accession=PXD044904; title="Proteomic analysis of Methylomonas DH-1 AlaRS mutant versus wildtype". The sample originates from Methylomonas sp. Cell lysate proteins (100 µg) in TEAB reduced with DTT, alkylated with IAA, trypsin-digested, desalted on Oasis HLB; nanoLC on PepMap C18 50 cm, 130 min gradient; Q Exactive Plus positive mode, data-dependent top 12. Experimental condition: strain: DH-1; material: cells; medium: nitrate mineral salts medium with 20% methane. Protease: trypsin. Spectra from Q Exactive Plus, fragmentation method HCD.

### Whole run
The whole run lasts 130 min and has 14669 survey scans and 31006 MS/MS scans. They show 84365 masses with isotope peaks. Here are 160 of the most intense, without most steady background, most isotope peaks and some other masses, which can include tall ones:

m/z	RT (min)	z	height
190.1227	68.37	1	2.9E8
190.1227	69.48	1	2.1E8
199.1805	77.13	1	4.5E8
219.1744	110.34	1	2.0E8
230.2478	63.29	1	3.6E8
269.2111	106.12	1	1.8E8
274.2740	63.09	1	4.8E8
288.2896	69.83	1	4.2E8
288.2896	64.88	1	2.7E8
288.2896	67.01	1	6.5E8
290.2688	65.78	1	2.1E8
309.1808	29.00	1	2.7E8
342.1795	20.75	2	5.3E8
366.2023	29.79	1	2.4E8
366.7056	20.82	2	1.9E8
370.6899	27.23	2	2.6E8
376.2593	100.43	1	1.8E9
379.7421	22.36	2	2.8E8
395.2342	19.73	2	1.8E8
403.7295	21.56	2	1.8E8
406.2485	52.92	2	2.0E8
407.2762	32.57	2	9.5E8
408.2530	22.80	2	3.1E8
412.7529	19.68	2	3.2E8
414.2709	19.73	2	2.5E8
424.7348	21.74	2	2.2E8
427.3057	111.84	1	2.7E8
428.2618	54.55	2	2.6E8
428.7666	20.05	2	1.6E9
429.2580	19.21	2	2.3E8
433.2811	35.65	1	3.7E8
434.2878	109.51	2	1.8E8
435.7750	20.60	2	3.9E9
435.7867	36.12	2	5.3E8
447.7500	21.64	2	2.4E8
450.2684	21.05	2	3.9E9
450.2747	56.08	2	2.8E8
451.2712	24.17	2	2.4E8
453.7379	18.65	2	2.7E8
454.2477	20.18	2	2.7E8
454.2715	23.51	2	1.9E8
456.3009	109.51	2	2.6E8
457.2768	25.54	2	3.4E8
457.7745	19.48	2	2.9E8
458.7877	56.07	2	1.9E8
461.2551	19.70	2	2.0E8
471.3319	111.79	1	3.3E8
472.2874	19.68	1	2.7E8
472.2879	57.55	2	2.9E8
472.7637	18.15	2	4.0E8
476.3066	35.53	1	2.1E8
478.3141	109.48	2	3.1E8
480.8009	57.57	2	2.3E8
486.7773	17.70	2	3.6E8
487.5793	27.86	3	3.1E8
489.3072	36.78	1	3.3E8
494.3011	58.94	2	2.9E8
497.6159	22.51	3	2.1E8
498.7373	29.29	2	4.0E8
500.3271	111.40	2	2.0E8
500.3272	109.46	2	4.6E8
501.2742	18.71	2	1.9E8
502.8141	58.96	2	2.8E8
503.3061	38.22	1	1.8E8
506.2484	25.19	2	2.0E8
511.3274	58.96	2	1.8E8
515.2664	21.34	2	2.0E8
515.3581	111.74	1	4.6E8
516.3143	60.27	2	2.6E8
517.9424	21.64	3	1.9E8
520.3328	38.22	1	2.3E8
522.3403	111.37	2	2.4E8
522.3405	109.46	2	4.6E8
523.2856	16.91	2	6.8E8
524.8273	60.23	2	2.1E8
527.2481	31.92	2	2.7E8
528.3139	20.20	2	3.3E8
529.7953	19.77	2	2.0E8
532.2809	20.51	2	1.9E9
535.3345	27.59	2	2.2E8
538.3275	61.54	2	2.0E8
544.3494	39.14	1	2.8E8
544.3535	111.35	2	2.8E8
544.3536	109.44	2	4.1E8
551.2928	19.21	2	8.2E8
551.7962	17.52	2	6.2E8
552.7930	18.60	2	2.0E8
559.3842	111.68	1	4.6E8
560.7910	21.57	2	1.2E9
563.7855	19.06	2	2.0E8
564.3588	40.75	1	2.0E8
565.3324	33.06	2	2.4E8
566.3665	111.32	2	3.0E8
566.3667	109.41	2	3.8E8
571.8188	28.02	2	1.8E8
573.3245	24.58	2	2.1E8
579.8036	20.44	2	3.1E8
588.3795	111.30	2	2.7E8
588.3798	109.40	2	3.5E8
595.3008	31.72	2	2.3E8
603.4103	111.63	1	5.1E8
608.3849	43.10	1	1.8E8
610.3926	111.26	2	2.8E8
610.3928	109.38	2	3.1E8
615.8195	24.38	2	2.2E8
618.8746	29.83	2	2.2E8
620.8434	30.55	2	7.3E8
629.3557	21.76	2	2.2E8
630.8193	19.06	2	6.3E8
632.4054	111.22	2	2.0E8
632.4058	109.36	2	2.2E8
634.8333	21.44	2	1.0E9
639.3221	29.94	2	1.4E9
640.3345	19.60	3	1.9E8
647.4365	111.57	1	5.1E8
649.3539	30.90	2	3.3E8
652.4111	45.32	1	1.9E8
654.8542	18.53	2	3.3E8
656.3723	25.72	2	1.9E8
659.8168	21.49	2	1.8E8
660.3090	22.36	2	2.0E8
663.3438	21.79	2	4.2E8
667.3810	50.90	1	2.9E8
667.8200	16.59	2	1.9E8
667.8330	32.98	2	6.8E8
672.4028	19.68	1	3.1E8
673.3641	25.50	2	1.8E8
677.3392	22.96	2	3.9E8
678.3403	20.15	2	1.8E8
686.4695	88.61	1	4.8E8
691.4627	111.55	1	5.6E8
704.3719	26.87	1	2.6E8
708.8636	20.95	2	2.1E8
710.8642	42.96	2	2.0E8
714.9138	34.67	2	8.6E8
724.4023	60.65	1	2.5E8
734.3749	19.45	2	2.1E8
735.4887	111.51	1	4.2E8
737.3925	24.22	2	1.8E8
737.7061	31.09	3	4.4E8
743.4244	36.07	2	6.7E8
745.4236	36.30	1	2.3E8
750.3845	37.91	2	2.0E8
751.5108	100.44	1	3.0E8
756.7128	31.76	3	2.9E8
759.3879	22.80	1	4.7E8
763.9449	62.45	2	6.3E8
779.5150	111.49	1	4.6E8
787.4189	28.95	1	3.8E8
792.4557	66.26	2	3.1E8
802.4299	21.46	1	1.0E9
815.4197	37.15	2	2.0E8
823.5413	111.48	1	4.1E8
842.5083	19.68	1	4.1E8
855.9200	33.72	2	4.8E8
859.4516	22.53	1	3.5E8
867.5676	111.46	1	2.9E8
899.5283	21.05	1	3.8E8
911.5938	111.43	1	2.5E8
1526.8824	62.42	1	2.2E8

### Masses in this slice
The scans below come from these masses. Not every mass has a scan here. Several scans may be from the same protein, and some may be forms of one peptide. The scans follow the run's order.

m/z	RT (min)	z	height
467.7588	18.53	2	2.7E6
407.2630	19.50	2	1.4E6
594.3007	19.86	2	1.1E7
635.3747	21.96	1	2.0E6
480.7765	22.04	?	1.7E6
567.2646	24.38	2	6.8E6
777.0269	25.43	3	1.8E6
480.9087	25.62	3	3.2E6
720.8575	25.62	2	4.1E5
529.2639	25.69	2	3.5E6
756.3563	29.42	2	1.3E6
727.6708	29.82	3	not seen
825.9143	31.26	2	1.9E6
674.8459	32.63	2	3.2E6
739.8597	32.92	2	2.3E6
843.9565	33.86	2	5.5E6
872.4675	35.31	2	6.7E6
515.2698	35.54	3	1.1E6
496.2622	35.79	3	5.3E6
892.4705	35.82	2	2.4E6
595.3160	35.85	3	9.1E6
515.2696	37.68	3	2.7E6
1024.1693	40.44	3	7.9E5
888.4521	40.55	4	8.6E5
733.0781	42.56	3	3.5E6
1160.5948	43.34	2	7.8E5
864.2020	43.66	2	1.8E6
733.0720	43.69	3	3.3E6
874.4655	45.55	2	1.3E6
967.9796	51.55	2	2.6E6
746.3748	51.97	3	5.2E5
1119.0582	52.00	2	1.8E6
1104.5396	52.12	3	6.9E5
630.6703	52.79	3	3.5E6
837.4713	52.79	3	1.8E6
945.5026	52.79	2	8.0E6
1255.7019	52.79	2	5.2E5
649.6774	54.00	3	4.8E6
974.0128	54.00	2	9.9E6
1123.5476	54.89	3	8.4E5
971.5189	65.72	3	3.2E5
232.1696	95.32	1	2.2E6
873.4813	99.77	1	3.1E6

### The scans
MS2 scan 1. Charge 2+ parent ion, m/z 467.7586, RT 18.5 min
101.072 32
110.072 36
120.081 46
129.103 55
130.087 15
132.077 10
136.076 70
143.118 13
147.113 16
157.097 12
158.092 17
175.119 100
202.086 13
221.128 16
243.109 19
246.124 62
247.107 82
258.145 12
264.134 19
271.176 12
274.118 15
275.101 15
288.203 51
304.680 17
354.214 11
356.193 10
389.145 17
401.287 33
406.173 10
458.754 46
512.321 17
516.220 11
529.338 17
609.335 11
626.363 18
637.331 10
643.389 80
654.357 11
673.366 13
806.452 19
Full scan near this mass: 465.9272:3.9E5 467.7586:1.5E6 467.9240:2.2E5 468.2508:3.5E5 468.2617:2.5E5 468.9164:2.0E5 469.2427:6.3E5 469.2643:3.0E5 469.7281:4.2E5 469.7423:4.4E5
Proposed sequence: QYNQLLR
Match probability: 99%
Assigned peaks: a1+ (101.072), imm Y (136.076), y1-NH3+ (158.092), y1+ (175.119), internal-NQ (243.109), a2+ (264.134), y2-NH3+ (271.176), b2-H2O+ (274.118), b2-NH3+ (275.101), y2+ (288.203), internal-NQL (356.193), b3-NH3+ (389.145), y3+ (401.287), b3+ (406.173), parent-H2O++ (458.754), y4-NH3+ (512.321), b4-H2O+ (516.220), y5-NH3+ (626.363), y5+ (643.389), y6+ (806.452)

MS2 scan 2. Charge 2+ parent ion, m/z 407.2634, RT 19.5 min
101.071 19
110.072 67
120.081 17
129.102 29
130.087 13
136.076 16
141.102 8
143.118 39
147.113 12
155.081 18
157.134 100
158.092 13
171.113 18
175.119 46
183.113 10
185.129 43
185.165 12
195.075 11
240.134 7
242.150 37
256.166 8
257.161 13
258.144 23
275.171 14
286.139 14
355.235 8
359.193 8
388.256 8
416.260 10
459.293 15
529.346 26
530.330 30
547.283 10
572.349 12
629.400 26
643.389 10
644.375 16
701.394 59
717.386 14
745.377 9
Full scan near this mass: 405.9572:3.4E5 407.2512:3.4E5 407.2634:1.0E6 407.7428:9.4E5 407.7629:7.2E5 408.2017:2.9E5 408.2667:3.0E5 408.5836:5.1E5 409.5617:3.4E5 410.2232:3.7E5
Proposed sequence: ALVAALQK
Match probability: 99%
Assigned peaks: imm Q (101.071), y1-H2O+ (129.102), y1-NH3+ (130.087), y1+ (147.113), a2+ (157.134), b2+ (185.129), internal-VAA (242.150), internal-AAL (256.166), y2-H2O+ (257.161), y2-NH3+ (258.144), y2+ (275.171), b4+ (355.235), y3+ (388.256), y4+ (459.293), y5+ (530.330), y6+ (629.400)

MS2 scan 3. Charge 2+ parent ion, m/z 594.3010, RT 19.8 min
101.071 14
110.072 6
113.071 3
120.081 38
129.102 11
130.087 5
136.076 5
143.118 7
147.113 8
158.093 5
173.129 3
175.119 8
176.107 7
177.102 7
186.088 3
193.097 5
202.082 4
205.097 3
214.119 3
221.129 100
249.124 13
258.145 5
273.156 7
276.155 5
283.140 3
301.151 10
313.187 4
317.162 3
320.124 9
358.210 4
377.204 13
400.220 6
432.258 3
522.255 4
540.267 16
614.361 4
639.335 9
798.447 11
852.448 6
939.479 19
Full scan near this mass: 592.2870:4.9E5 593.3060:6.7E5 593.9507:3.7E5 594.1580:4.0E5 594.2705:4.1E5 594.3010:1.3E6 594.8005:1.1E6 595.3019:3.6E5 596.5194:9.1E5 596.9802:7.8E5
Proposed sequence: TFSGGVVYTEK
Match probability: 99%
Assigned peaks: imm F (120.081), y1-H2O+ (129.102), y1-NH3+ (130.087), imm Y (136.076), y1+ (147.113), internal-SGG (202.082), internal-GGV (214.119), a2+ (221.129), b2+ (249.124), y2-H2O+ (258.145), y2+ (276.155), internal-SGGV (301.151), internal-GGVV (313.187), y3+ (377.204), y4-H2O+ (522.255), y4+ (540.267), y5+ (639.335), y8+ (852.448), y9+ (939.479)

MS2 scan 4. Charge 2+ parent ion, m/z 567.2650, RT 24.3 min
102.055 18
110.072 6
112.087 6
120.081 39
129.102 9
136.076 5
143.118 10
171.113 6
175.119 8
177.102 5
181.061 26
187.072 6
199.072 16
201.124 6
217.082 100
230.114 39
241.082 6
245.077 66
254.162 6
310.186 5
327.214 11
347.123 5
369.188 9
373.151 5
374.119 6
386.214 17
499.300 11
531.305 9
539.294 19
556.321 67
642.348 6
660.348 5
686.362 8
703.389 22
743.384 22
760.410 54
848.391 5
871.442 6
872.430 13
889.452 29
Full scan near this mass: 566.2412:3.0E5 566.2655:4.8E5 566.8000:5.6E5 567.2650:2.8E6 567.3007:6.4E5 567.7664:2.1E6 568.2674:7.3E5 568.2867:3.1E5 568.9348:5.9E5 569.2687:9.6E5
Proposed sequence: DEEGFGIRPN
Match probability: 50%
Alternative assignments: DEEGFGLRPN (confidence 50%)
The I/L forms fit the peaks equally well.
Assigned peaks (best match): imm E (102.055), imm R-NH3 (112.087), imm F (120.081), internal-GI-CO (143.118), internal-GI (171.113), internal-EG (187.072), a2+ (217.082), y2+ (230.114), b2+ (245.077), internal-RP (254.162), internal-GIR (327.214), y3-NH3+ (369.188), b3+ (374.119), y3+ (386.214), y4+ (499.300), y5-NH3+ (539.294), y5+ (556.321), y6-NH3+ (686.362), y6+ (703.389), y7-NH3+ (743.384), y7+ (760.410), y8-H2O+ (871.442), y8-NH3+ (872.430), y8+ (889.452)

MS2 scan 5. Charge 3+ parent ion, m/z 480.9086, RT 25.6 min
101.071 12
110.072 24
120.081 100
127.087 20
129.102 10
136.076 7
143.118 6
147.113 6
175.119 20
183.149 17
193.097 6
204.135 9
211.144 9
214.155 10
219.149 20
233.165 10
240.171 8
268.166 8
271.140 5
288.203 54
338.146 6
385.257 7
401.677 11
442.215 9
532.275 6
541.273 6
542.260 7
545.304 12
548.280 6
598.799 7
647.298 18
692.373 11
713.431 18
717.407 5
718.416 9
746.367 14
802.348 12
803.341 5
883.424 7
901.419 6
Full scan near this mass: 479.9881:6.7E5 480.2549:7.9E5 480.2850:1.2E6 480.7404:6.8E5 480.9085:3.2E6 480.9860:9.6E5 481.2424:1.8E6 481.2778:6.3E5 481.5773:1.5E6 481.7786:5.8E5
Proposed sequence: FPLAEHVDEDLR
Match probability: 99%
Assigned peaks: imm H (110.072), imm F (120.081), y1+ (175.119), internal-PL-CO (183.149), internal-PL (211.144), y2+ (288.203), internal-AEH (338.146), y7++ (442.215), y4+ (532.275), y9++ (542.260), internal-PLAEH (548.280), y10++ (598.799), y5+ (647.298), y6+ (746.367), y7+ (883.424)

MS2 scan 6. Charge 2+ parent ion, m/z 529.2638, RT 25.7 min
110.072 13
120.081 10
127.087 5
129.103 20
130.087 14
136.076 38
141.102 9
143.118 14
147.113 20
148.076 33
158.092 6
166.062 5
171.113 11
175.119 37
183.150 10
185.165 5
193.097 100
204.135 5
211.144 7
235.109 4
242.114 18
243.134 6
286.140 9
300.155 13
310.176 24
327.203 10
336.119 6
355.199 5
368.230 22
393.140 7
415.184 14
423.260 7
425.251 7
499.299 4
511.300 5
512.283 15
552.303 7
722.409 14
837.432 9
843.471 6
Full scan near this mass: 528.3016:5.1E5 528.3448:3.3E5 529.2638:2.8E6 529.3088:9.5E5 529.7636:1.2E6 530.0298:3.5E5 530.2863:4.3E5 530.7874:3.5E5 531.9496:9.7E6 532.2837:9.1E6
Proposed sequence: (cam)-YDGIEIYK
Match probability: 85%
Assigned peaks: y1-H2O+ (129.103), y1-NH3+ (130.087), imm Y (136.076), internal-GI-CO (143.118), y1+ (147.113), internal-GI (171.113), a1+ (193.097), internal-IE (243.134), internal-DGI (286.140), internal-GIE (300.155), y2+ (310.176), b2+ (336.119), b3+ (393.140), internal-DGIE (415.184), y3+ (423.260), y4+ (552.303), y6+ (722.409), y7+ (837.432)

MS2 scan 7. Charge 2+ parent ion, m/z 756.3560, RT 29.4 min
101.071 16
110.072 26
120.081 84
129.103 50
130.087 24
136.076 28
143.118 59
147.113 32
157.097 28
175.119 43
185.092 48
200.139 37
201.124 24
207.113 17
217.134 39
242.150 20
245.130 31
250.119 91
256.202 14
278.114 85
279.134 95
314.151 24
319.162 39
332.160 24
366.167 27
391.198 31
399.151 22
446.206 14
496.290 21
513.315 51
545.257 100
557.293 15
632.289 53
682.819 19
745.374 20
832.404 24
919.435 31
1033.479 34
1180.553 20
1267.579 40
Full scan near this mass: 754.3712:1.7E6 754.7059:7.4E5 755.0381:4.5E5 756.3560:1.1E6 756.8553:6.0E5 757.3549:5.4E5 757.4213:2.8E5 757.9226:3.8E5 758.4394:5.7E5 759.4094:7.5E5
Proposed sequence: FPSFNSSLSPEGDK
Match probability: 99%
Assigned peaks: imm F (120.081), y1-H2O+ (129.103), y1-NH3+ (130.087), y1+ (147.113), internal-PS-CO (157.097), internal-PS (185.092), internal-SL (201.124), a2+ (217.134), b2+ (245.130), b3-H2O+ (314.151), y3+ (319.162), b3+ (332.160), internal-PEGD (399.151), internal-PSFN (446.206), y5+ (545.257), y6+ (632.289), y13++ (682.819), y7+ (745.374), y8+ (832.404), y9+ (919.435), y10+ (1033.479), y11+ (1180.553), y12+ (1267.579)

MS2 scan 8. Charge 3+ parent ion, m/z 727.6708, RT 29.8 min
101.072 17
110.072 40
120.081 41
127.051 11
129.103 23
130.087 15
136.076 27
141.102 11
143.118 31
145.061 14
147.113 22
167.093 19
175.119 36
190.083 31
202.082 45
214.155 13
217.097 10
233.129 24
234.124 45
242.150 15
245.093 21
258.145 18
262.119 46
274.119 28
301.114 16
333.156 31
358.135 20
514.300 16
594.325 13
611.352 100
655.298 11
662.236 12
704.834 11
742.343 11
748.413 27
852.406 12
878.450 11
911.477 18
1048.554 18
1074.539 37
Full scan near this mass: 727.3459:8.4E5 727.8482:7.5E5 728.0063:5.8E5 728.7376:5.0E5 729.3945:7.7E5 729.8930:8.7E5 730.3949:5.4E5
Proposed sequence: NFAPYGDNDIYYHPPIER
Match probability: 99%
Assigned peaks: imm H (110.072), imm F (120.081), imm Y (136.076), y1+ (175.119), a2+ (234.124), b2-NH3+ (245.093), b2+ (262.119), b3+ (333.156), y4+ (514.300), y5+ (611.352), y6+ (748.413), y7+ (911.477), y8+ (1074.539)

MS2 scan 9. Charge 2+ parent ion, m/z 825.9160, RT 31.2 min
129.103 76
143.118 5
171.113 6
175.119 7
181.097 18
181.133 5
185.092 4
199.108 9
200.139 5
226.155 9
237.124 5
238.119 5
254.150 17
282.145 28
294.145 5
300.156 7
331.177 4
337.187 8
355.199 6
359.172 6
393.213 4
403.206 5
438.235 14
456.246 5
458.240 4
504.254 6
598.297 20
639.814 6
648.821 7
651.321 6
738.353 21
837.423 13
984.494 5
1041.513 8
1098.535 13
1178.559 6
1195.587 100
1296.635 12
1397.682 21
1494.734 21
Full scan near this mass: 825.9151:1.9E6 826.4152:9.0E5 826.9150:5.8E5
Proposed sequence: (cam)-VPTTPGGFVSFTGGNR
Match probability: 80%
Assigned peaks: a1+ (129.103), internal-PT-CO (171.113), y1+ (175.119), internal-PT-H2O (181.097), internal-PT (199.108), a2+ (226.155), b2+ (254.150), internal-PTT-H2O (282.145), internal-PTT (300.156), b3-H2O+ (337.187), b3+ (355.199), internal-PGGF (359.172), y4+ (403.206), b4-H2O+ (438.235), b4+ (456.246), internal-PGGFV (458.240), y5+ (504.254), y12++ (598.297), y13-H2O++ (639.814), y13++ (648.821), y6+ (651.321), y7+ (738.353), y8+ (837.423), y9+ (984.494), y10+ (1041.513), y11+ (1098.535), y12-NH3+ (1178.559), y12+ (1195.587), y13+ (1296.635), y14+ (1397.682), y15+ (1494.734)

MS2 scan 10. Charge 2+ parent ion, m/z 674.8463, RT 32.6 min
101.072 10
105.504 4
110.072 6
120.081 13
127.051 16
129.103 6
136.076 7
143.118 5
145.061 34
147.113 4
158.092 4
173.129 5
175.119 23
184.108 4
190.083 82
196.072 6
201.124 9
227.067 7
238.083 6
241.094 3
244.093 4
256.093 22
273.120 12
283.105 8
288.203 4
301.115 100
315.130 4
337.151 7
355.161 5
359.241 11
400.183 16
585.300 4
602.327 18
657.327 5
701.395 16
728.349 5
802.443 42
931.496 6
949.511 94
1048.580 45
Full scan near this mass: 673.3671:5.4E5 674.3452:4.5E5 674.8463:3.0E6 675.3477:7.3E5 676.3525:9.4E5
Proposed sequence: (cam)-DQVFTVNEALR
Match probability: 65%
Alternative assignments: D(cam)QVFTVNEALR (confidence 5%)
Localization is not certain.
Assigned peaks (best match): imm Q (101.072), imm F (120.081), a1+ (145.061), y1-NH3+ (158.092), internal-TV-CO (173.129), y1+ (175.119), internal-TV (201.124), internal-NE (244.093), a2+ (273.120), b2-H2O+ (283.105), y2+ (288.203), b2+ (301.115), internal-NEA (315.130), y3+ (359.241), b3+ (400.183), y5-NH3+ (585.300), y5+ (602.327), y6+ (701.395), y7+ (802.443), y8-H2O+ (931.496), y8+ (949.511), y9+ (1048.580)

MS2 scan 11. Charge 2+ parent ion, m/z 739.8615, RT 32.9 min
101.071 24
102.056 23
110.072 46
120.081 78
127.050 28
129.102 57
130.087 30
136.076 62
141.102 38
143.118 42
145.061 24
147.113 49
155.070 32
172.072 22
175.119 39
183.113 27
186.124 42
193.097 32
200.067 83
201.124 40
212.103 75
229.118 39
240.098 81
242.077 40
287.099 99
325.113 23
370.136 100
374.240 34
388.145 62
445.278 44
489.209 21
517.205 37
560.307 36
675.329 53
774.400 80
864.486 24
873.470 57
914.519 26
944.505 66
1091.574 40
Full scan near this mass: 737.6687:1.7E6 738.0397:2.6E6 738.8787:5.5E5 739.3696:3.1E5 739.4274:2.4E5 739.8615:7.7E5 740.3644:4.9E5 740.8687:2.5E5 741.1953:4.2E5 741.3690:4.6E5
Proposed sequence: (cam)-DNTFAVVDDANLK
Match probability: 70%
Assigned peaks: imm F (120.081), y1-H2O+ (129.102), y1-NH3+ (130.087), a1+ (145.061), y1+ (147.113), b2+ (287.099), b3-H2O+ (370.136), y3+ (374.240), b3+ (388.145), y4+ (445.278), b4-H2O+ (517.205), y5+ (560.307), y6+ (675.329), y7+ (774.400), y8+ (873.470), y9+ (944.505), y10+ (1091.574)

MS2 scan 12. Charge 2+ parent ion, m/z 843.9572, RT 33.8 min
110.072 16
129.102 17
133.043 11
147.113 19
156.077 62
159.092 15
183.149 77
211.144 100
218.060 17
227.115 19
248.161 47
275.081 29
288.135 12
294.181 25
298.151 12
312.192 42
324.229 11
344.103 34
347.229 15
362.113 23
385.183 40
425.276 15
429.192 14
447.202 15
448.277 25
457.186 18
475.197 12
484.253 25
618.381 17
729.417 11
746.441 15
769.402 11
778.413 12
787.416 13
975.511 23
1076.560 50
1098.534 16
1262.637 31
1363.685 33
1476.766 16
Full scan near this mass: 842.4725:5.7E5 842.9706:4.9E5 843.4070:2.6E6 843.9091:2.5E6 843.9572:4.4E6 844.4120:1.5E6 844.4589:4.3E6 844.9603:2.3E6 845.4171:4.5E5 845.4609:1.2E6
Proposed sequence: IPLTWTNDQGLTVTK
Match probability: 99%
Assigned peaks: y1-H2O+ (129.102), y1+ (147.113), imm W (159.092), a2+ (183.149), b2+ (211.144), y2+ (248.161), internal-TW (288.135), internal-PLT-H2O (294.181), internal-PLT (312.192), b3+ (324.229), y3+ (347.229), b4+ (425.276), y4+ (448.277), y6+ (618.381), y7-NH3+ (729.417), y7+ (746.441), y14-H2O++ (778.413), y14++ (787.416), y9+ (975.511), y10+ (1076.560), y11+ (1262.637), y12+ (1363.685), y13+ (1476.766)

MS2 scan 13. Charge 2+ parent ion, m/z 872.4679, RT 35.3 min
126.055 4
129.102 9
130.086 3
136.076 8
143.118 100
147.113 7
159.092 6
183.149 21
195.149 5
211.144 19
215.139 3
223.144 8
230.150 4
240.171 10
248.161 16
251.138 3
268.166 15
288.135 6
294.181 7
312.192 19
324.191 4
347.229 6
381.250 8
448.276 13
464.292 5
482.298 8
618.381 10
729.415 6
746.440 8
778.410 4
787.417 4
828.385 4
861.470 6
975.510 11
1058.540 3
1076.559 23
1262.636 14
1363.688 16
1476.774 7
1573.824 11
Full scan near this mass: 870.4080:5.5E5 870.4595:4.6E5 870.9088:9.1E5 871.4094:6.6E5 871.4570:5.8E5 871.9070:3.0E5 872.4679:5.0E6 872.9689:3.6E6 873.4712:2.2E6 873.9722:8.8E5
Against scan 12, this peptide measures about 57.02 Da heavier. The peaks in common include scan 12's y6+, y7+, y9+, y10+, y11+, y12+, y13+ and y14++. Moved by the same mass: that scan's b2+ to 268.166, b3+ to 381.250, b4+ to 482.298.
Proposed sequence: (cam)-IPLTWTNDQGLTVTK
Match probability: 75%
Assigned peaks: y1-H2O+ (129.102), y1-NH3+ (130.086), a1+ (143.118), y1+ (147.113), imm W (159.092), internal-PL-CO (183.149), internal-PL (211.144), internal-LT (215.139), y2-H2O+ (230.150), a2+ (240.171), y2+ (248.161), b2+ (268.166), internal-TW (288.135), internal-PLT-H2O (294.181), internal-PLT (312.192), y3+ (347.229), b3+ (381.250), y4+ (448.276), b4+ (482.298), y6+ (618.381), y7-NH3+ (729.415), y7+ (746.440), y14-H2O++ (778.410), y14++ (787.417), y8+ (861.470), y9+ (975.510), y10-H2O+ (1058.540), y10+ (1076.559), y11+ (1262.636), y12+ (1363.688), y13+ (1476.774), y14+ (1573.824)

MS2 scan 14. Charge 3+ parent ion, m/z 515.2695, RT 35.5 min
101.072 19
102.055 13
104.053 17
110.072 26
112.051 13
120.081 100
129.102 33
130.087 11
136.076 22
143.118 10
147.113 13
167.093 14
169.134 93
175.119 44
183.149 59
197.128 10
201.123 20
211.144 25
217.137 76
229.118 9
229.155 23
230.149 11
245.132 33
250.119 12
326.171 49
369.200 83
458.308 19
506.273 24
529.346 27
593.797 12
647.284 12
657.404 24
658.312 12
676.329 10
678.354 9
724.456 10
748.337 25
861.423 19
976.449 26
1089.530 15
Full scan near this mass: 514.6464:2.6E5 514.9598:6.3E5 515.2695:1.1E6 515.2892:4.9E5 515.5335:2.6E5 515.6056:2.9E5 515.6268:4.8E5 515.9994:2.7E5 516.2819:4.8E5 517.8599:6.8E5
Proposed sequence: LMLPLDITYDH(cam)R
Match probability: 90%
Assigned peaks: imm M (104.053), imm H (110.072), imm Y (136.076), y1+ (175.119), a2+ (217.137), b2+ (245.132), internal-PLD (326.171), y2+ (369.200), y9++ (593.797), y4+ (647.284), y5+ (748.337), y6+ (861.423), y7+ (976.449), y8+ (1089.530)

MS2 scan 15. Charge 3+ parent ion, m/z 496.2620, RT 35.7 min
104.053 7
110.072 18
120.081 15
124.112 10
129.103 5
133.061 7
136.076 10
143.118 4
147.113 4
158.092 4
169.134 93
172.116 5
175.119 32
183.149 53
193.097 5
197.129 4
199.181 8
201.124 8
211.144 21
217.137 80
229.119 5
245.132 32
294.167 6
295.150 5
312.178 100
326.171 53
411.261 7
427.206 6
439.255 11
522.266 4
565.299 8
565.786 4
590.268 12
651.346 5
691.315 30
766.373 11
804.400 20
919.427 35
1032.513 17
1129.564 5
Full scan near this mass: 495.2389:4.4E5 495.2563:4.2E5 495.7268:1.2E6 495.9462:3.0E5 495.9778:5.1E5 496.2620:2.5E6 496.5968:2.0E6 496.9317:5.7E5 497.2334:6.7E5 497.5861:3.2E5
Relative to scan 14, the neutral mass is about 57.02 Da lighter. The peaks in common include that scan's b2+ and y1+. Shifted by that mass: that scan's y2+ to 312.178, y4+ to 590.268, y5+ to 691.315, y6+ to 804.400, y7+ to 919.427.
Proposed sequence: LMLPLDITYDHR
Match probability: 99%
Assigned peaks: imm M (104.053), imm H (110.072), imm Y (136.076), y1-NH3+ (158.092), y1+ (175.119), internal-LP-CO (183.149), internal-LD-CO (201.124), internal-LP (211.144), a2+ (217.137), internal-LD (229.119), b2+ (245.132), y2-H2O+ (294.167), y2-NH3+ (295.150), y2+ (312.178), internal-PLD (326.171), y3+ (427.206), internal-LPLD (439.255), y4+ (590.268), y5+ (691.315), y6+ (804.400), y7+ (919.427), y8+ (1032.513), y9+ (1129.564)

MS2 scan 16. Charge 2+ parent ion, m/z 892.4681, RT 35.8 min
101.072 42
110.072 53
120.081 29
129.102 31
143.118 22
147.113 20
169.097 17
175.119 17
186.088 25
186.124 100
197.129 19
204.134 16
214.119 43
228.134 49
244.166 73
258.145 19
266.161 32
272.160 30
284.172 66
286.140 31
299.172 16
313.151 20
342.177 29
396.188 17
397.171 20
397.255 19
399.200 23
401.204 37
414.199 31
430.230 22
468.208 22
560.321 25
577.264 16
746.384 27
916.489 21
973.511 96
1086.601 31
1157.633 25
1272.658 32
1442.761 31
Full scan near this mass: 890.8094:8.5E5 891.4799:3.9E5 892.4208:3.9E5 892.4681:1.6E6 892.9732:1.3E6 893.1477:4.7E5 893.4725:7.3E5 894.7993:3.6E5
Proposed sequence: NVQGLDAVGGVVDYIHK
Match probability: 99%
Assigned peaks: imm Q (101.072), imm H (110.072), y1-H2O+ (129.102), y1+ (147.113), a2+ (186.124), b2+ (214.119), internal-AVG (228.134), y2-H2O+ (266.161), y2+ (284.172), internal-GLD (286.140), internal-QGL (299.172), b3+ (342.177), y3+ (397.255), b4+ (399.200), internal-QGLD (414.199), y4+ (560.321), y10+ (1086.601), y11+ (1157.633), y12+ (1272.658), y14+ (1442.761)

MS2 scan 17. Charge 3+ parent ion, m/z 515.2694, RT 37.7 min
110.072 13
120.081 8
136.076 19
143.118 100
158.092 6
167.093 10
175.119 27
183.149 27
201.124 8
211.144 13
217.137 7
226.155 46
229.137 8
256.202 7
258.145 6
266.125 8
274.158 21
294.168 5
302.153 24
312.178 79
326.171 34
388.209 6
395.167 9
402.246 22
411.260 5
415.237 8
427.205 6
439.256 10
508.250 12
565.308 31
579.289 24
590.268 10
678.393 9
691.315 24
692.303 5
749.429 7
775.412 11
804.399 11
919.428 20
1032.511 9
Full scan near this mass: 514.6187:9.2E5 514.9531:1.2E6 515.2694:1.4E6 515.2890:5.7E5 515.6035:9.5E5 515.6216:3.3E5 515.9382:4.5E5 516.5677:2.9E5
Relative to scan 15, this peptide measures about 57.02 Da heavier. Shared peaks include that scan's y1+, y2+, y3+, y4+, y5+, y6+, y7+ and y8+. Shifted by that mass: scan 15's b2+ to 302.153.
Proposed sequence: (cam)-LMLPLDITYDHR
Match probability: 65%
Alternative assignments: LM(cam)LPLDITYDHR (confidence 5%)
Localization is not certain.
Assigned peaks (best match): imm H (110.072), imm Y (136.076), a1+ (143.118), y1-NH3+ (158.092), y1+ (175.119), internal-LP-CO (183.149), internal-LP (211.144), a2+ (274.158), y2-H2O+ (294.168), b2+ (302.153), y2+ (312.178), internal-PLD (326.171), b3+ (415.237), y3+ (427.205), internal-LPLD (439.256), y8-NH3++ (508.250), y4+ (590.268), y5+ (691.315), y6+ (804.399), y7+ (919.428), y8+ (1032.511)

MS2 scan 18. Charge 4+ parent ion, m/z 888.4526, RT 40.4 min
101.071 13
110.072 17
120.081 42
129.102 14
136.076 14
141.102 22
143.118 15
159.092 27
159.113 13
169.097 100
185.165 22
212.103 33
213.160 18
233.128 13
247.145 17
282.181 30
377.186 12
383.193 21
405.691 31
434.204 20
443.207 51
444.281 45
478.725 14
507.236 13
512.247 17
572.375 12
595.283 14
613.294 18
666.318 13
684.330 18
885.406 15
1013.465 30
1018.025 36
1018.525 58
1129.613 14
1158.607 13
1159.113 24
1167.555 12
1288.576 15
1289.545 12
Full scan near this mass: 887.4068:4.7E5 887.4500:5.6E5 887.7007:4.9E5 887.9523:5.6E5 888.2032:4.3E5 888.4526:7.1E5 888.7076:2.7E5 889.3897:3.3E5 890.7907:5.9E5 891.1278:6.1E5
Proposed sequence: AMASATVTSGGGAGIPAIPAVDFTQFGEIEEKPLSK via the M+3 peak
Match probability: 40%
Alternative assignments: AMASATVTSGGGAGIPAIPAVDFTQ(deam)FGEIEEKPLSK via the M+2 peak (confidence 20%)
The extra dalton could be deamidation or an isotope peak.
Assigned peaks (best match): imm Q (101.071), imm F (120.081), y1-H2O+ (129.102), y4+ (444.281), y5+ (572.375), y18++ (1018.025), y18++ M+1 (1018.525), y10+ (1129.613), y21++ (1158.607), y21++ M+1 (1159.113)

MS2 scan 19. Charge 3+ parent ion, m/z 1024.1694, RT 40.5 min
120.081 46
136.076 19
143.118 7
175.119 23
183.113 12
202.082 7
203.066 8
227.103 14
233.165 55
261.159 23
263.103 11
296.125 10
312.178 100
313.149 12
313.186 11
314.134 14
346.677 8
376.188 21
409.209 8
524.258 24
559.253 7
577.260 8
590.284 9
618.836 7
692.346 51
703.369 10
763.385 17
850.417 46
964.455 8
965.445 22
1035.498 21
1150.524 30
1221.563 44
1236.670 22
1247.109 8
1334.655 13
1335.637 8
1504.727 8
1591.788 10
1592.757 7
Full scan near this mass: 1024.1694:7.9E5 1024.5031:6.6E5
Proposed sequence: LFDSNPESLYLAQSGLIAN(deam)ANSAPAPDHR via the M+1 peak
Match probability: 75%
Alternative assignments: LFDSNPESLYLAQSGLIANAN(deam)SAPAPDHR via the M+1 peak (confidence 15%)
Assigned peaks (best match): imm F (120.081), imm Y (136.076), y1+ (175.119), internal-SN (202.082), internal-DS (203.066), internal-PE (227.103), a2+ (233.165), b2+ (261.159), internal-FD (263.103), internal-PES-H2O (296.125), y2+ (312.178), internal-LAQ (313.186), internal-PES (314.134), y6++ (346.677), b3+ (376.188), y4+ (524.258), b5-H2O+ (559.253), b5+ (577.260), internal-PESLY (590.284), y6+ (692.346), internal-PESLYL (703.369), y7+ (763.385), y8+ (850.417), y9+ (964.455), y10+ (1035.498), y11+ (1150.524), y12+ (1221.563), y24++ (1247.109), y13+ (1334.655), y16+ (1591.788)

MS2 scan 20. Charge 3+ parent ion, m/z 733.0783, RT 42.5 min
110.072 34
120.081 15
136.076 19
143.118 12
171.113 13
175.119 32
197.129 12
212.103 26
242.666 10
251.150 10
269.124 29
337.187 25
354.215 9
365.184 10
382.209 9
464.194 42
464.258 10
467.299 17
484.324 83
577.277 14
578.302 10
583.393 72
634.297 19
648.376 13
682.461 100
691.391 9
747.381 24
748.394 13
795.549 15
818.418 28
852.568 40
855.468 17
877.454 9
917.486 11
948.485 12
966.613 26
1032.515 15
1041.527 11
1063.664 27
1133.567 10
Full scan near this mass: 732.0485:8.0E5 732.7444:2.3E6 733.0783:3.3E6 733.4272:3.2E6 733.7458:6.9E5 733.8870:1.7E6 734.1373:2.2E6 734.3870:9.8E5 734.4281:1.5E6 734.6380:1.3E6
Proposed sequence: YYHLGIAVDTPNGLVVPVIR via the M+1 peak
Match probability: 99%
Assigned peaks: imm H (110.072), imm Y (136.076), internal-LG-CO (143.118), internal-LG (171.113), y1+ (175.119), internal-VP (197.129), internal-PN (212.103), y4++ (242.666), internal-HL (251.150), internal-PNG (269.124), internal-PNGL (382.209), b3+ (464.194), y4-NH3+ (467.299), y4+ (484.324), b4+ (577.277), y5+ (583.393), b5+ (634.297), y6+ (682.461), b6+ (747.381), y7+ (795.549), b7+ (818.418), y8+ (852.568), b8+ (917.486), y9+ (966.613), b9+ (1032.515), y10+ (1063.664), b10+ (1133.567)

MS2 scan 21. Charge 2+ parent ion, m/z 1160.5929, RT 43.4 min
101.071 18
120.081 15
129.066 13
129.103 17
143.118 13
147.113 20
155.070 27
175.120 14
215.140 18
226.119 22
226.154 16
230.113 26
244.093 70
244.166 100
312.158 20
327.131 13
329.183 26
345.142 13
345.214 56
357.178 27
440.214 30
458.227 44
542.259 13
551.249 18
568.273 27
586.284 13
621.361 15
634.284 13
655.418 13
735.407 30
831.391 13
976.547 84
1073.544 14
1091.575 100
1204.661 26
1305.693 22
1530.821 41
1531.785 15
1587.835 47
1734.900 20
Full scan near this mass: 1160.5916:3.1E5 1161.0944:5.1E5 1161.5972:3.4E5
Proposed sequence: GADLTQFGPQTIN(deam)GAINYLTPK
Match probability: 99%
Assigned peaks: a2+ (101.071), imm F (120.081), b2+ (129.066), y1-H2O+ (129.103), y1+ (147.113), internal-LT (215.140), internal-PQ (226.119), y2-H2O+ (226.154), internal-TQ (230.113), b3+ (244.093), y2+ (244.166), a4+ (329.183), y3+ (345.214), b4+ (357.178), b5-H2O+ (440.214), b5+ (458.227), b6-H2O+ (568.273), b6+ (586.284), y5+ (621.361), y6+ (735.407), y9+ (976.547), y10+ (1091.575), y11+ (1204.661), y14+ (1530.821), y15+ (1587.835), y16+ (1734.900)

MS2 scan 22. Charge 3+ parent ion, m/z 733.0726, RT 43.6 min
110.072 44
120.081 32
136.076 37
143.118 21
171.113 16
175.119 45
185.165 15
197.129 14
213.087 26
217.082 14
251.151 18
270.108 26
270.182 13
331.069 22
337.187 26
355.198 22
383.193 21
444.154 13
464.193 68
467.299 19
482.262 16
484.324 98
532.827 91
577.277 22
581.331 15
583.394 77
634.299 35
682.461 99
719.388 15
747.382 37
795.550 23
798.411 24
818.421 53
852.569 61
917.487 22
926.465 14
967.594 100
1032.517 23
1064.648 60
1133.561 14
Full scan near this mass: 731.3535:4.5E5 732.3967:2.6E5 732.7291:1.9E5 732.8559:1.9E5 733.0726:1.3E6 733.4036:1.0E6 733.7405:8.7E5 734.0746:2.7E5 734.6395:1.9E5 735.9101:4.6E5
Proposed sequence: YYHLGIAVDTPN(deam)GLVVPVIR
Match probability: 99%
Assigned peaks: imm H (110.072), imm Y (136.076), internal-LG-CO (143.118), internal-LG (171.113), y1+ (175.119), internal-VP (197.129), internal-PN(deam) (213.087), internal-DT (217.082), internal-HL (251.151), internal-PN(deam)G (270.108), internal-GLV (270.182), internal-PN(deam)GL (383.193), b3+ (464.193), y4-NH3+ (467.299), internal-PN(deam)GLV (482.262), y4+ (484.324), y10++ (532.827), b4+ (577.277), internal-PN(deam)GLVV (581.331), y5+ (583.394), b5+ (634.299), y6+ (682.461), a6+ (719.388), b6+ (747.382), y7+ (795.550), b7+ (818.421), y8+ (852.569), b8+ (917.487), y9+ (967.594), b9+ (1032.517), y10+ (1064.648), b10+ (1133.561)

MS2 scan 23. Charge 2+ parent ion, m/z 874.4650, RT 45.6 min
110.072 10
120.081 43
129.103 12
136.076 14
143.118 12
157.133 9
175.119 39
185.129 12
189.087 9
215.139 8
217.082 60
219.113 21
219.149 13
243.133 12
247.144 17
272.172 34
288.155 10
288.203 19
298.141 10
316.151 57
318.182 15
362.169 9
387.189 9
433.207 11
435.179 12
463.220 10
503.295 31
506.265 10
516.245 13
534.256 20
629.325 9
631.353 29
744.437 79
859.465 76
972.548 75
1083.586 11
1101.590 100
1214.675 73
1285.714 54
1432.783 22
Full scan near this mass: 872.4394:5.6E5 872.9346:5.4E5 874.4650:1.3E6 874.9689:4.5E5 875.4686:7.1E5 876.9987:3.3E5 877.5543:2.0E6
Proposed sequence: TDVFALEIDIQGGTLR
Match probability: 99%
Assigned peaks: imm F (120.081), internal-AL-CO (157.133), y1+ (175.119), internal-AL (185.129), a2+ (189.087), internal-TL (215.139), b2+ (217.082), internal-FA (219.113), internal-VF-CO (219.149), internal-LE (243.133), internal-VF (247.144), a3+ (288.155), y2+ (288.203), b3-H2O+ (298.141), b3+ (316.151), internal-VFA (318.182), internal-DVF (362.169), internal-DVFA (433.207), b4+ (463.220), y5+ (503.295), a5+ (506.265), b5-H2O+ (516.245), b5+ (534.256), b6-H2O+ (629.325), y6+ (631.353), y7+ (744.437), y8+ (859.465), y9+ (972.548), y10-H2O+ (1083.586), y10+ (1101.590), y11+ (1214.675), y12+ (1285.714), y13+ (1432.783)

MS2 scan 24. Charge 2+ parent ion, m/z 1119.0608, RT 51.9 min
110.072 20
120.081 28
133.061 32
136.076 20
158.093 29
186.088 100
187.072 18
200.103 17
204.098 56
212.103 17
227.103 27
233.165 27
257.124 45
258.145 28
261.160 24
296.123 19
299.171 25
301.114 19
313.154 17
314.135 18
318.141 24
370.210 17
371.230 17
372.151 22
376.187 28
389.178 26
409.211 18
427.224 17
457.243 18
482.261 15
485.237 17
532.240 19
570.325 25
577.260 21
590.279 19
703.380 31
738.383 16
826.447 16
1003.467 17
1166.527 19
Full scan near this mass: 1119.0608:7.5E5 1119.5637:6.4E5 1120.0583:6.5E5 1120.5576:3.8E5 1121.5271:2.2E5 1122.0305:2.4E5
Proposed sequence: LFDSNPESLYLAQSGLIANAN
Match probability: 90%
Assigned peaks: imm F (120.081), y1+ (133.061), imm Y (136.076), y2-H2O+ (186.088), y2-NH3+ (187.072), internal-AQ (200.103), y2+ (204.098), internal-NP (212.103), internal-PE (227.103), a2+ (233.165), internal-ANA (257.124), internal-SGL (258.145), b2+ (261.160), internal-PES-H2O (296.123), internal-IAN (299.171), y3-NH3+ (301.114), internal-PES (314.135), y3+ (318.141), internal-IANA (370.210), internal-SGLI (371.230), y4-NH3+ (372.151), b3+ (376.187), y4+ (389.178), y5-NH3+ (485.237), b5+ (577.260), internal-PESLY (590.279), b9+ (1003.467), b10+ (1166.527)

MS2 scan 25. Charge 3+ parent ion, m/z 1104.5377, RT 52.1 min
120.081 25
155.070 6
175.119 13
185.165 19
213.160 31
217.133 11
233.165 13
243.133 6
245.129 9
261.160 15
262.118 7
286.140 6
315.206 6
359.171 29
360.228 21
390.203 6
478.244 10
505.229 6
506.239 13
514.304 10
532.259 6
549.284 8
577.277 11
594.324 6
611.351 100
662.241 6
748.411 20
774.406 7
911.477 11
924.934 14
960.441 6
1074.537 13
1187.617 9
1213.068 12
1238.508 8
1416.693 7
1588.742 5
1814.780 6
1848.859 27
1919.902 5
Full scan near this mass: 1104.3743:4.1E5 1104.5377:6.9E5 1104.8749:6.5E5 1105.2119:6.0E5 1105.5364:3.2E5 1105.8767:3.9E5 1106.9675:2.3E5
Relative to scan 8, this peptide measures about 1130.60 Da heavier. The peaks in common include that scan's y1+, y4+, y5+, y6+, y7+ and y8+.
Proposed sequence: VLFLEDGIPFNFAPYGDNDIYYHPPIER
Match probability: 95%
Alternative assignments: VLFLEDGLPFNFAPYGDNDIYYHPPIER (confidence 5%)
The I/L forms fit the peaks equally well.
Assigned peaks (best match): imm F (120.081), y1+ (175.119), a2+ (185.165), b2+ (213.160), internal-PF-CO (217.133), internal-LF-CO (233.165), internal-LE (243.133), internal-PF (245.129), internal-LF (261.160), internal-FN (262.118), internal-DGI (286.140), internal-PFN (359.171), b3+ (360.228), internal-FLE (390.203), internal-FLED (505.229), internal-PFNF (506.239), y4+ (514.304), internal-IYYH (577.277), y5+ (611.351), internal-PYGDND (662.241), y6+ (748.411), b7+ (774.406), y7+ (911.477), y15++ (924.934), y8+ (1074.537), y9+ (1187.617), y20++ (1213.068), y11+ (1416.693), y13+ (1588.742), y15+ (1848.859), y16+ (1919.902)

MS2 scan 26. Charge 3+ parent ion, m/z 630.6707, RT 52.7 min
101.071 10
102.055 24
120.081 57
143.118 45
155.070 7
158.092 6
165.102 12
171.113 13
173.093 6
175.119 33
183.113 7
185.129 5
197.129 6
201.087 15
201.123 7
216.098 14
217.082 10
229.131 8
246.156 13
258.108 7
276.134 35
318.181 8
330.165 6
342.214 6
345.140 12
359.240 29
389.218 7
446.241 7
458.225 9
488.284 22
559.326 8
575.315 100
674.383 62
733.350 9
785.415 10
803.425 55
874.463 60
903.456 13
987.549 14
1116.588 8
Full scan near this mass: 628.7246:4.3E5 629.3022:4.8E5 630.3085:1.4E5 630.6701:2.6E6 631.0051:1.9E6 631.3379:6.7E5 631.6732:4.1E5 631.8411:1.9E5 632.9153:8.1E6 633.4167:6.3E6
Proposed sequence: GIFQLSQELAEVSELAR
Match probability: 99%
Assigned peaks: imm Q (101.071), imm E (102.055), imm F (120.081), a2+ (143.118), y1-NH3+ (158.092), b2+ (171.113), internal-AE-CO (173.093), y1+ (175.119), internal-LS-H2O (183.113), internal-LA (185.129), internal-AE (201.087), internal-LS (201.123), internal-SQ (216.098), internal-SE (217.082), y2-NH3+ (229.131), y2+ (246.156), internal-QE (258.108), internal-FQ (276.134), b3+ (318.181), internal-SEL (330.165), y3-NH3+ (342.214), internal-SQE (345.140), y3+ (359.240), internal-IFQ (389.218), b4+ (446.241), internal-LSQE (458.225), y4+ (488.284), b5+ (559.326), y5+ (575.315), y6+ (674.383), y7-H2O+ (785.415), y7+ (803.425), y8+ (874.463), b8+ (903.456), y9+ (987.549), y10+ (1116.588)

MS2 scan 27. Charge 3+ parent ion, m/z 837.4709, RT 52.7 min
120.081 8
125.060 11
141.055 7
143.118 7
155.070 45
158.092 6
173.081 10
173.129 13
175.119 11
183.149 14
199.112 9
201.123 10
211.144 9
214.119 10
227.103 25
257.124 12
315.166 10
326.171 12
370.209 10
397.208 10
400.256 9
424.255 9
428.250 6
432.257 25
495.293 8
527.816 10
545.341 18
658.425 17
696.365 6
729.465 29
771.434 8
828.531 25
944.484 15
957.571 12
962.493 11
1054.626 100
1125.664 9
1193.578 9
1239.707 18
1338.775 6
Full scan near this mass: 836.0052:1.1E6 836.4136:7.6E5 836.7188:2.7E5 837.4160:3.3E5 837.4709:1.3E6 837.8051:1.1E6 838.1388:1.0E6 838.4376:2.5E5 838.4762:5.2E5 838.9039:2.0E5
Proposed sequence: SLGGIGGTAFTPIVNAPEVAILGVTR
Match probability: 99%
Assigned peaks: imm F (120.081), y1-NH3+ (158.092), a2+ (173.129), y1+ (175.119), internal-PI-CO (183.149), b2+ (201.123), internal-PI (211.144), internal-VN (214.119), internal-PE (227.103), b4+ (315.166), internal-PEV (326.171), internal-APEV (397.208), a5+ (400.256), internal-PIVN (424.255), b5+ (428.250), y4+ (432.257), internal-PIVNA (495.293), y10++ (527.816), y5+ (545.341), y6+ (658.425), b9-H2O+ (696.365), y7+ (729.465), y8+ (828.531), b11-H2O+ (944.484), y9+ (957.571), b11+ (962.493), y10+ (1054.626), y11+ (1125.664), y12+ (1239.707), y13+ (1338.775)

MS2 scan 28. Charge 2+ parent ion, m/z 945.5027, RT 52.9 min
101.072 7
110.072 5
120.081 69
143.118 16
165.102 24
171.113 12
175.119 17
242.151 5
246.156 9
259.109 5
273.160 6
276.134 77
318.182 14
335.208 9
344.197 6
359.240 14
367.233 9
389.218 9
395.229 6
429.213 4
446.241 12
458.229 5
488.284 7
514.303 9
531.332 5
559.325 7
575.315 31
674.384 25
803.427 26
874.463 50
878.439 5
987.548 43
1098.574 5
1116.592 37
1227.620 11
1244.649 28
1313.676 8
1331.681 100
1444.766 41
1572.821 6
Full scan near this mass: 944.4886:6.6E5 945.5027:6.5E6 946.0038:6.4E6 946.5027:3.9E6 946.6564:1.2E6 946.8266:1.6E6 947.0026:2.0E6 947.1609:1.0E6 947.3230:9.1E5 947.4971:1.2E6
The same neutral mass as scan 26, at another charge and at about the same time. The peaks in common include scan 26's y3+, y4+, y5+, y6+, y7+, y8+, y9+ and y10+.
Proposed sequence: GIFQLSQELAEVSELAR
Match probability: 99%
Assigned peaks: imm Q (101.072), imm F (120.081), a2+ (143.118), b2+ (171.113), y1+ (175.119), internal-QL (242.151), y2+ (246.156), internal-FQ (276.134), b3+ (318.182), y3+ (359.240), internal-IFQ (389.218), b4-NH3+ (429.213), b4+ (446.241), y4+ (488.284), a5+ (531.332), b5+ (559.325), y5+ (575.315), y6+ (674.384), y7+ (803.427), y8+ (874.463), y9+ (987.548), y10-H2O+ (1098.574), y10+ (1116.592), y11-NH3+ (1227.620), y11+ (1244.649), y12-H2O+ (1313.676), y12+ (1331.681), y13+ (1444.766), y14+ (1572.821)

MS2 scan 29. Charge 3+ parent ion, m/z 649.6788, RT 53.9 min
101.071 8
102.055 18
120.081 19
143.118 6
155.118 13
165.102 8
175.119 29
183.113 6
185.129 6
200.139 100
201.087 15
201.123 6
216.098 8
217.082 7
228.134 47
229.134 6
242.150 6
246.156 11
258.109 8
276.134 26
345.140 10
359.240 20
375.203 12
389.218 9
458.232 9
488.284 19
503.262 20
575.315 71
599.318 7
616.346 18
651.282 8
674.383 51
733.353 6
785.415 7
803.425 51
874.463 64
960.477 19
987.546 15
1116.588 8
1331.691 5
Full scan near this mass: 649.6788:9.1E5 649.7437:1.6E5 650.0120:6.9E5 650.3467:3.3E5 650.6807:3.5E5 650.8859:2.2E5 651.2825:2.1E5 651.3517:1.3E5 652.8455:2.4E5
Relative to scan 28, the neutral mass is about 57.02 Da heavier. Recurring here: scan 28's y4+, y5+, y6+, y7+, y8+, y9+, y10+ and y12+. Moved by the same mass: scan 28's b2+ to 228.134, b3+ to 375.203, b4+ to 503.262, b5+ to 616.346.
Proposed sequence: (cam)-GIFQLSQELAEVSELAR
Match probability: 70%
Assigned peaks: imm Q (101.071), imm E (102.055), imm F (120.081), y1+ (175.119), internal-LS-H2O (183.113), internal-LA (185.129), a2+ (200.139), internal-AE (201.087), internal-LS (201.123), internal-SQ (216.098), internal-SE (217.082), b2+ (228.134), internal-QL (242.150), y2+ (246.156), internal-QE (258.109), internal-FQ (276.134), internal-SQE (345.140), y3+ (359.240), b3+ (375.203), internal-IFQ (389.218), y4+ (488.284), b4+ (503.262), y5+ (575.315), b5-NH3+ (599.318), b5+ (616.346), y6+ (674.383), y7-H2O+ (785.415), y7+ (803.425), y8+ (874.463), b8+ (960.477), y9+ (987.546), y10+ (1116.588), y12+ (1331.691)

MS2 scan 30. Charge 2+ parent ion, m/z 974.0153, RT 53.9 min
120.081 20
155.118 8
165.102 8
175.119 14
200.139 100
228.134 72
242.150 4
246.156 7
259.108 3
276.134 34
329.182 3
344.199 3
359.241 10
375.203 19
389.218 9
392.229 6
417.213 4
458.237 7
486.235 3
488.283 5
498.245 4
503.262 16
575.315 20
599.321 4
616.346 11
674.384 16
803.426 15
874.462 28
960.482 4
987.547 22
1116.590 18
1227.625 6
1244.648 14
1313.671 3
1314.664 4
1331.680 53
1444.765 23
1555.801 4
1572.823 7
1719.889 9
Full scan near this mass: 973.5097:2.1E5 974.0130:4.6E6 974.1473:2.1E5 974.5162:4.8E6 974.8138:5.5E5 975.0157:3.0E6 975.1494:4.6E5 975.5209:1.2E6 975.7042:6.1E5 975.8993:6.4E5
Relative to scan 28, this peptide measures about 57.03 Da heavier. The peaks in common include scan 28's y7+, y8+, y9+, y10+, y11+, y12+, y13+ and y14+. Shifted by that mass: scan 28's b2+ to 228.134, b3+ to 375.203, b4+ to 503.262, b5+ to 616.346.
Proposed sequence: (cam)-GIFQLSQELAEVSELAR
Match probability: 60%
Assigned peaks: imm F (120.081), y1+ (175.119), a2+ (200.139), b2+ (228.134), internal-QL (242.150), y2+ (246.156), internal-FQ (276.134), internal-QLS (329.182), y3+ (359.241), b3+ (375.203), internal-IFQ (389.218), b4-NH3+ (486.235), y4+ (488.283), b4+ (503.262), y5+ (575.315), b5-NH3+ (599.321), b5+ (616.346), y6+ (674.384), y7+ (803.426), y8+ (874.462), b8+ (960.482), y9+ (987.547), y10+ (1116.590), y11-NH3+ (1227.625), y11+ (1244.648), y12-H2O+ (1313.671), y12-NH3+ (1314.664), y12+ (1331.680), y13+ (1444.765), y14-NH3+ (1555.801), y14+ (1572.823), y15+ (1719.889)

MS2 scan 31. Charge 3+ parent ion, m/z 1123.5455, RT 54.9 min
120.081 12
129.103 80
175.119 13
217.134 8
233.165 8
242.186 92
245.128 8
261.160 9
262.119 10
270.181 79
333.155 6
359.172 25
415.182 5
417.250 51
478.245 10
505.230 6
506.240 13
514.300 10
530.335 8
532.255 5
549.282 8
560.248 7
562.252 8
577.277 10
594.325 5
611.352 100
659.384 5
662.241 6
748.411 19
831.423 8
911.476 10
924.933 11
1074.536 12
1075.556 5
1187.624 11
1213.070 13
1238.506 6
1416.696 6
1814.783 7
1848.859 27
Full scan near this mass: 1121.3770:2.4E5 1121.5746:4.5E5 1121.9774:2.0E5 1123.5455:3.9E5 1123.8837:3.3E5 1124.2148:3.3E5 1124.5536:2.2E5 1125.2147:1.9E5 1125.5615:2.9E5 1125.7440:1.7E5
Proposed sequence: (cam)-VLFLEDGLPFNFAPYGDNDIYYHPPIER
Match probability: 35%
Alternative assignments: (cam)-VLFLEDGIPFNFAPYGDNDIYYHPPIER (confidence 35%)
The I/L forms fit the peaks equally well.
Assigned peaks (best match): imm F (120.081), a1+ (129.103), y1+ (175.119), internal-PF-CO (217.134), internal-LF-CO (233.165), a2+ (242.186), internal-PF (245.128), internal-LF (261.160), internal-FN (262.119), b2+ (270.181), internal-NFA (333.155), internal-PFN (359.172), internal-LEDG (415.182), b3+ (417.250), internal-FLED (505.230), internal-PFNF (506.240), y4+ (514.300), b4+ (530.335), internal-IYYH (577.277), y5+ (611.352), b5+ (659.384), internal-PYGDND (662.241), y6+ (748.411), b7+ (831.423), y7+ (911.476), y15++ (924.933), y8+ (1074.536), y9+ (1187.624), y20++ (1213.070), y11+ (1416.696), y15+ (1848.859)

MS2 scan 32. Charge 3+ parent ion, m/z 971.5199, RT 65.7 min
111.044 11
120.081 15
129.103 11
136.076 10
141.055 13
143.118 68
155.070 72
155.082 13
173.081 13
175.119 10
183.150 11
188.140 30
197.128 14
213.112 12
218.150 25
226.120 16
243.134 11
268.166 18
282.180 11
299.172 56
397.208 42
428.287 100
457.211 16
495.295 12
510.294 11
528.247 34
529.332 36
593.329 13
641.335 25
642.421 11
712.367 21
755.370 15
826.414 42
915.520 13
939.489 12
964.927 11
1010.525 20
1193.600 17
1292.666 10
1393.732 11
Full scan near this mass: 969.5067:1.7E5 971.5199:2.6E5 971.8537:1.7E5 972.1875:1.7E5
Proposed sequence: (carb)-IQPIMEALAPGLELTVDYSWLTPIAK
Match probability: 85%
Assigned peaks: a1+ (129.103), imm Y (136.076), y2+ (218.150), internal-APG (226.120), internal-PGL (268.166), internal-LAP (282.180), internal-PGLE (397.208), y4+ (428.287), b4+ (495.295), internal-PGLEL (510.294), y5+ (529.332), y6+ (642.421), b6+ (755.370), b7+ (826.414), y8+ (915.520), b8+ (939.489), b9+ (1010.525), y10+ (1193.600), y11+ (1292.666), y12+ (1393.732)

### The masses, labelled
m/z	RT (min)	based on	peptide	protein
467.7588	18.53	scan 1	QYNQLLR	yidC
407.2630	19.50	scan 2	ALVAALQK	Acetyltransferase component of pyruvate dehydrogenase complex (A0A177MW57)
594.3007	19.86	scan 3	TFSGGVVYTEK	yidC
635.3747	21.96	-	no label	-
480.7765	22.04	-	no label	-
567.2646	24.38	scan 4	DEEGFGIRPN (I or L uncertain)	TonB-dependent receptor (A0A177N9W8)
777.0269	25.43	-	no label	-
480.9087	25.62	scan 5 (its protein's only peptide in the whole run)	FPLAEHVDEDLR	Endo-1,3-beta-glucanase btgC (A0A177NCF1) (rests on one peptide)
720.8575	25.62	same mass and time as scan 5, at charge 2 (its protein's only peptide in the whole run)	FPLAEHVDEDLR	Endo-1,3-beta-glucanase btgC (A0A177NCF1) (rests on one peptide)
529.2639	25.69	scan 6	(cam)-YDGIEIYK	TonB-dependent receptor (A0A177N9W8)
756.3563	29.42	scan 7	FPSFNSSLSPEGDK	Acetyltransferase component of pyruvate dehydrogenase complex (A0A177MW57)
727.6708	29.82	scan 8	NFAPYGDNDIYYHPPIER	TonB-dependent receptor (A0A177N9W8)
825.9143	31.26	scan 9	(cam)-VPTTPGGFVSFTGGNR (uncertain)	TonB-dependent receptor (A0A177N9W8), if the peptide is right
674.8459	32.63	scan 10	(cam)-DQVFTVNEALR (uncertain)	TonB-dependent receptor (A0A177N9W8), if the peptide is right
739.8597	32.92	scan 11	(cam)-DNTFAVVDDANLK (uncertain)	TonB-dependent receptor (A0A177N9W8), if the peptide is right
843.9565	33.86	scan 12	IPLTWTNDQGLTVTK	yidC
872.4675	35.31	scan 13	(cam)-IPLTWTNDQGLTVTK (uncertain)	yidC, if the peptide is right
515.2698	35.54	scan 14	LMLPLDITYDH(cam)R	Acetyltransferase component of pyruvate dehydrogenase complex (A0A177MW57)
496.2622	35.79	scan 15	LMLPLDITYDHR	Acetyltransferase component of pyruvate dehydrogenase complex (A0A177MW57)
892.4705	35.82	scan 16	NVQGLDAVGGVVDYIHK	TonB-dependent receptor (A0A177N9W8)
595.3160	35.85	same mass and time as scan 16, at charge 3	NVQGLDAVGGVVDYIHK	TonB-dependent receptor (A0A177N9W8)
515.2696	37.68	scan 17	(cam)-LMLPLDITYDHR (uncertain)	Acetyltransferase component of pyruvate dehydrogenase complex (A0A177MW57), if the peptide is right
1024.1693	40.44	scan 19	LFDSNPESLYLAQSGLIAN(deam)ANSAPAPDHR via the M+1 peak (uncertain)	yidC
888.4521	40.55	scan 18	AMASATVTSGGGAGIPAIPAVDFTQFGEIEEKPLSK via the M+3 peak (only a guess)	Acetyltransferase component of pyruvate dehydrogenase complex (A0A177MW57), if the peptide is right
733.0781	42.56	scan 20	YYHLGIAVDTPNGLVVPVIR via the M+1 peak	Acetyltransferase component of pyruvate dehydrogenase complex (A0A177MW57)
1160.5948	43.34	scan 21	GADLTQFGPQTIN(deam)GAINYLTPK	TonB-dependent receptor (A0A177N9W8)
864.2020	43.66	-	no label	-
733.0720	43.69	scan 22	YYHLGIAVDTPN(deam)GLVVPVIR	Acetyltransferase component of pyruvate dehydrogenase complex (A0A177MW57)
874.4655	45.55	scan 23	TDVFALEIDIQGGTLR	yidC
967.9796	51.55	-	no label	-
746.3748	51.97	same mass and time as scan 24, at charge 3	LFDSNPESLYLAQSGLIANAN	yidC
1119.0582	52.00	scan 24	LFDSNPESLYLAQSGLIANAN	yidC
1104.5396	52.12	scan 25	VLFLEDGIPFNFAPYGDNDIYYHPPIER	TonB-dependent receptor (A0A177N9W8)
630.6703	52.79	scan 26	GIFQLSQELAEVSELAR	Acetyltransferase component of pyruvate dehydrogenase complex (A0A177MW57)
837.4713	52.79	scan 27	SLGGIGGTAFTPIVNAPEVAILGVTR	Acetyltransferase component of pyruvate dehydrogenase complex (A0A177MW57)
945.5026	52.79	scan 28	GIFQLSQELAEVSELAR	Acetyltransferase component of pyruvate dehydrogenase complex (A0A177MW57)
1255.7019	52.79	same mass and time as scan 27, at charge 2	SLGGIGGTAFTPIVNAPEVAILGVTR	Acetyltransferase component of pyruvate dehydrogenase complex (A0A177MW57)
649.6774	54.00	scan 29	(cam)-GIFQLSQELAEVSELAR (uncertain)	Acetyltransferase component of pyruvate dehydrogenase complex (A0A177MW57), if the peptide is right
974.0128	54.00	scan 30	(cam)-GIFQLSQELAEVSELAR (uncertain)	Acetyltransferase component of pyruvate dehydrogenase complex (A0A177MW57), if the peptide is right
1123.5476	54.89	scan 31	(cam)-VLFLEDGLPFNFAPYGDNDIYYHPPIER (only a guess)	TonB-dependent receptor (A0A177N9W8), if the peptide is right
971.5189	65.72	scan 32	(carb)-IQPIMEALAPGLELTVDYSWLTPIAK	yidC
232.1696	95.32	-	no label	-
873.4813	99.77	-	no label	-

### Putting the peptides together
- Scans 1, 3, 12, 19, 23, 24 and 32: 7 peptides of Membrane protein insertase YidC (yidC, A0A177NMP4, Methylomonas koyamae). These scans cover residues 78-93, 130-158, 179-193, 222-228, 242-252 and 343-368 of its 576 residues. Scan 13 may belong here too.
- Scans 2, 7, 14, 15, 20, 22, 26, 27 and 28: 6 peptides of Acetyltransferase component of pyruvate dehydrogenase complex (A1507_04540, A0A177MW57, Methylomonas koyamae). These scans cover residues 273-294, 300-319, 325-341, 359-384 and 400-411 of its 437 residues. Scans 17, 18, 29 and 30 may belong here too.
- Scans 4, 6, 8, 16, 21 and 25: 6 peptides of TonB-dependent receptor (A1355_12125, A0A177N9W8, Methylomonas koyamae). These scans cover residues 91-100, 114-171 and 202-218 of its 766 residues. Scans 9, 10, 11 and 31 may belong here too.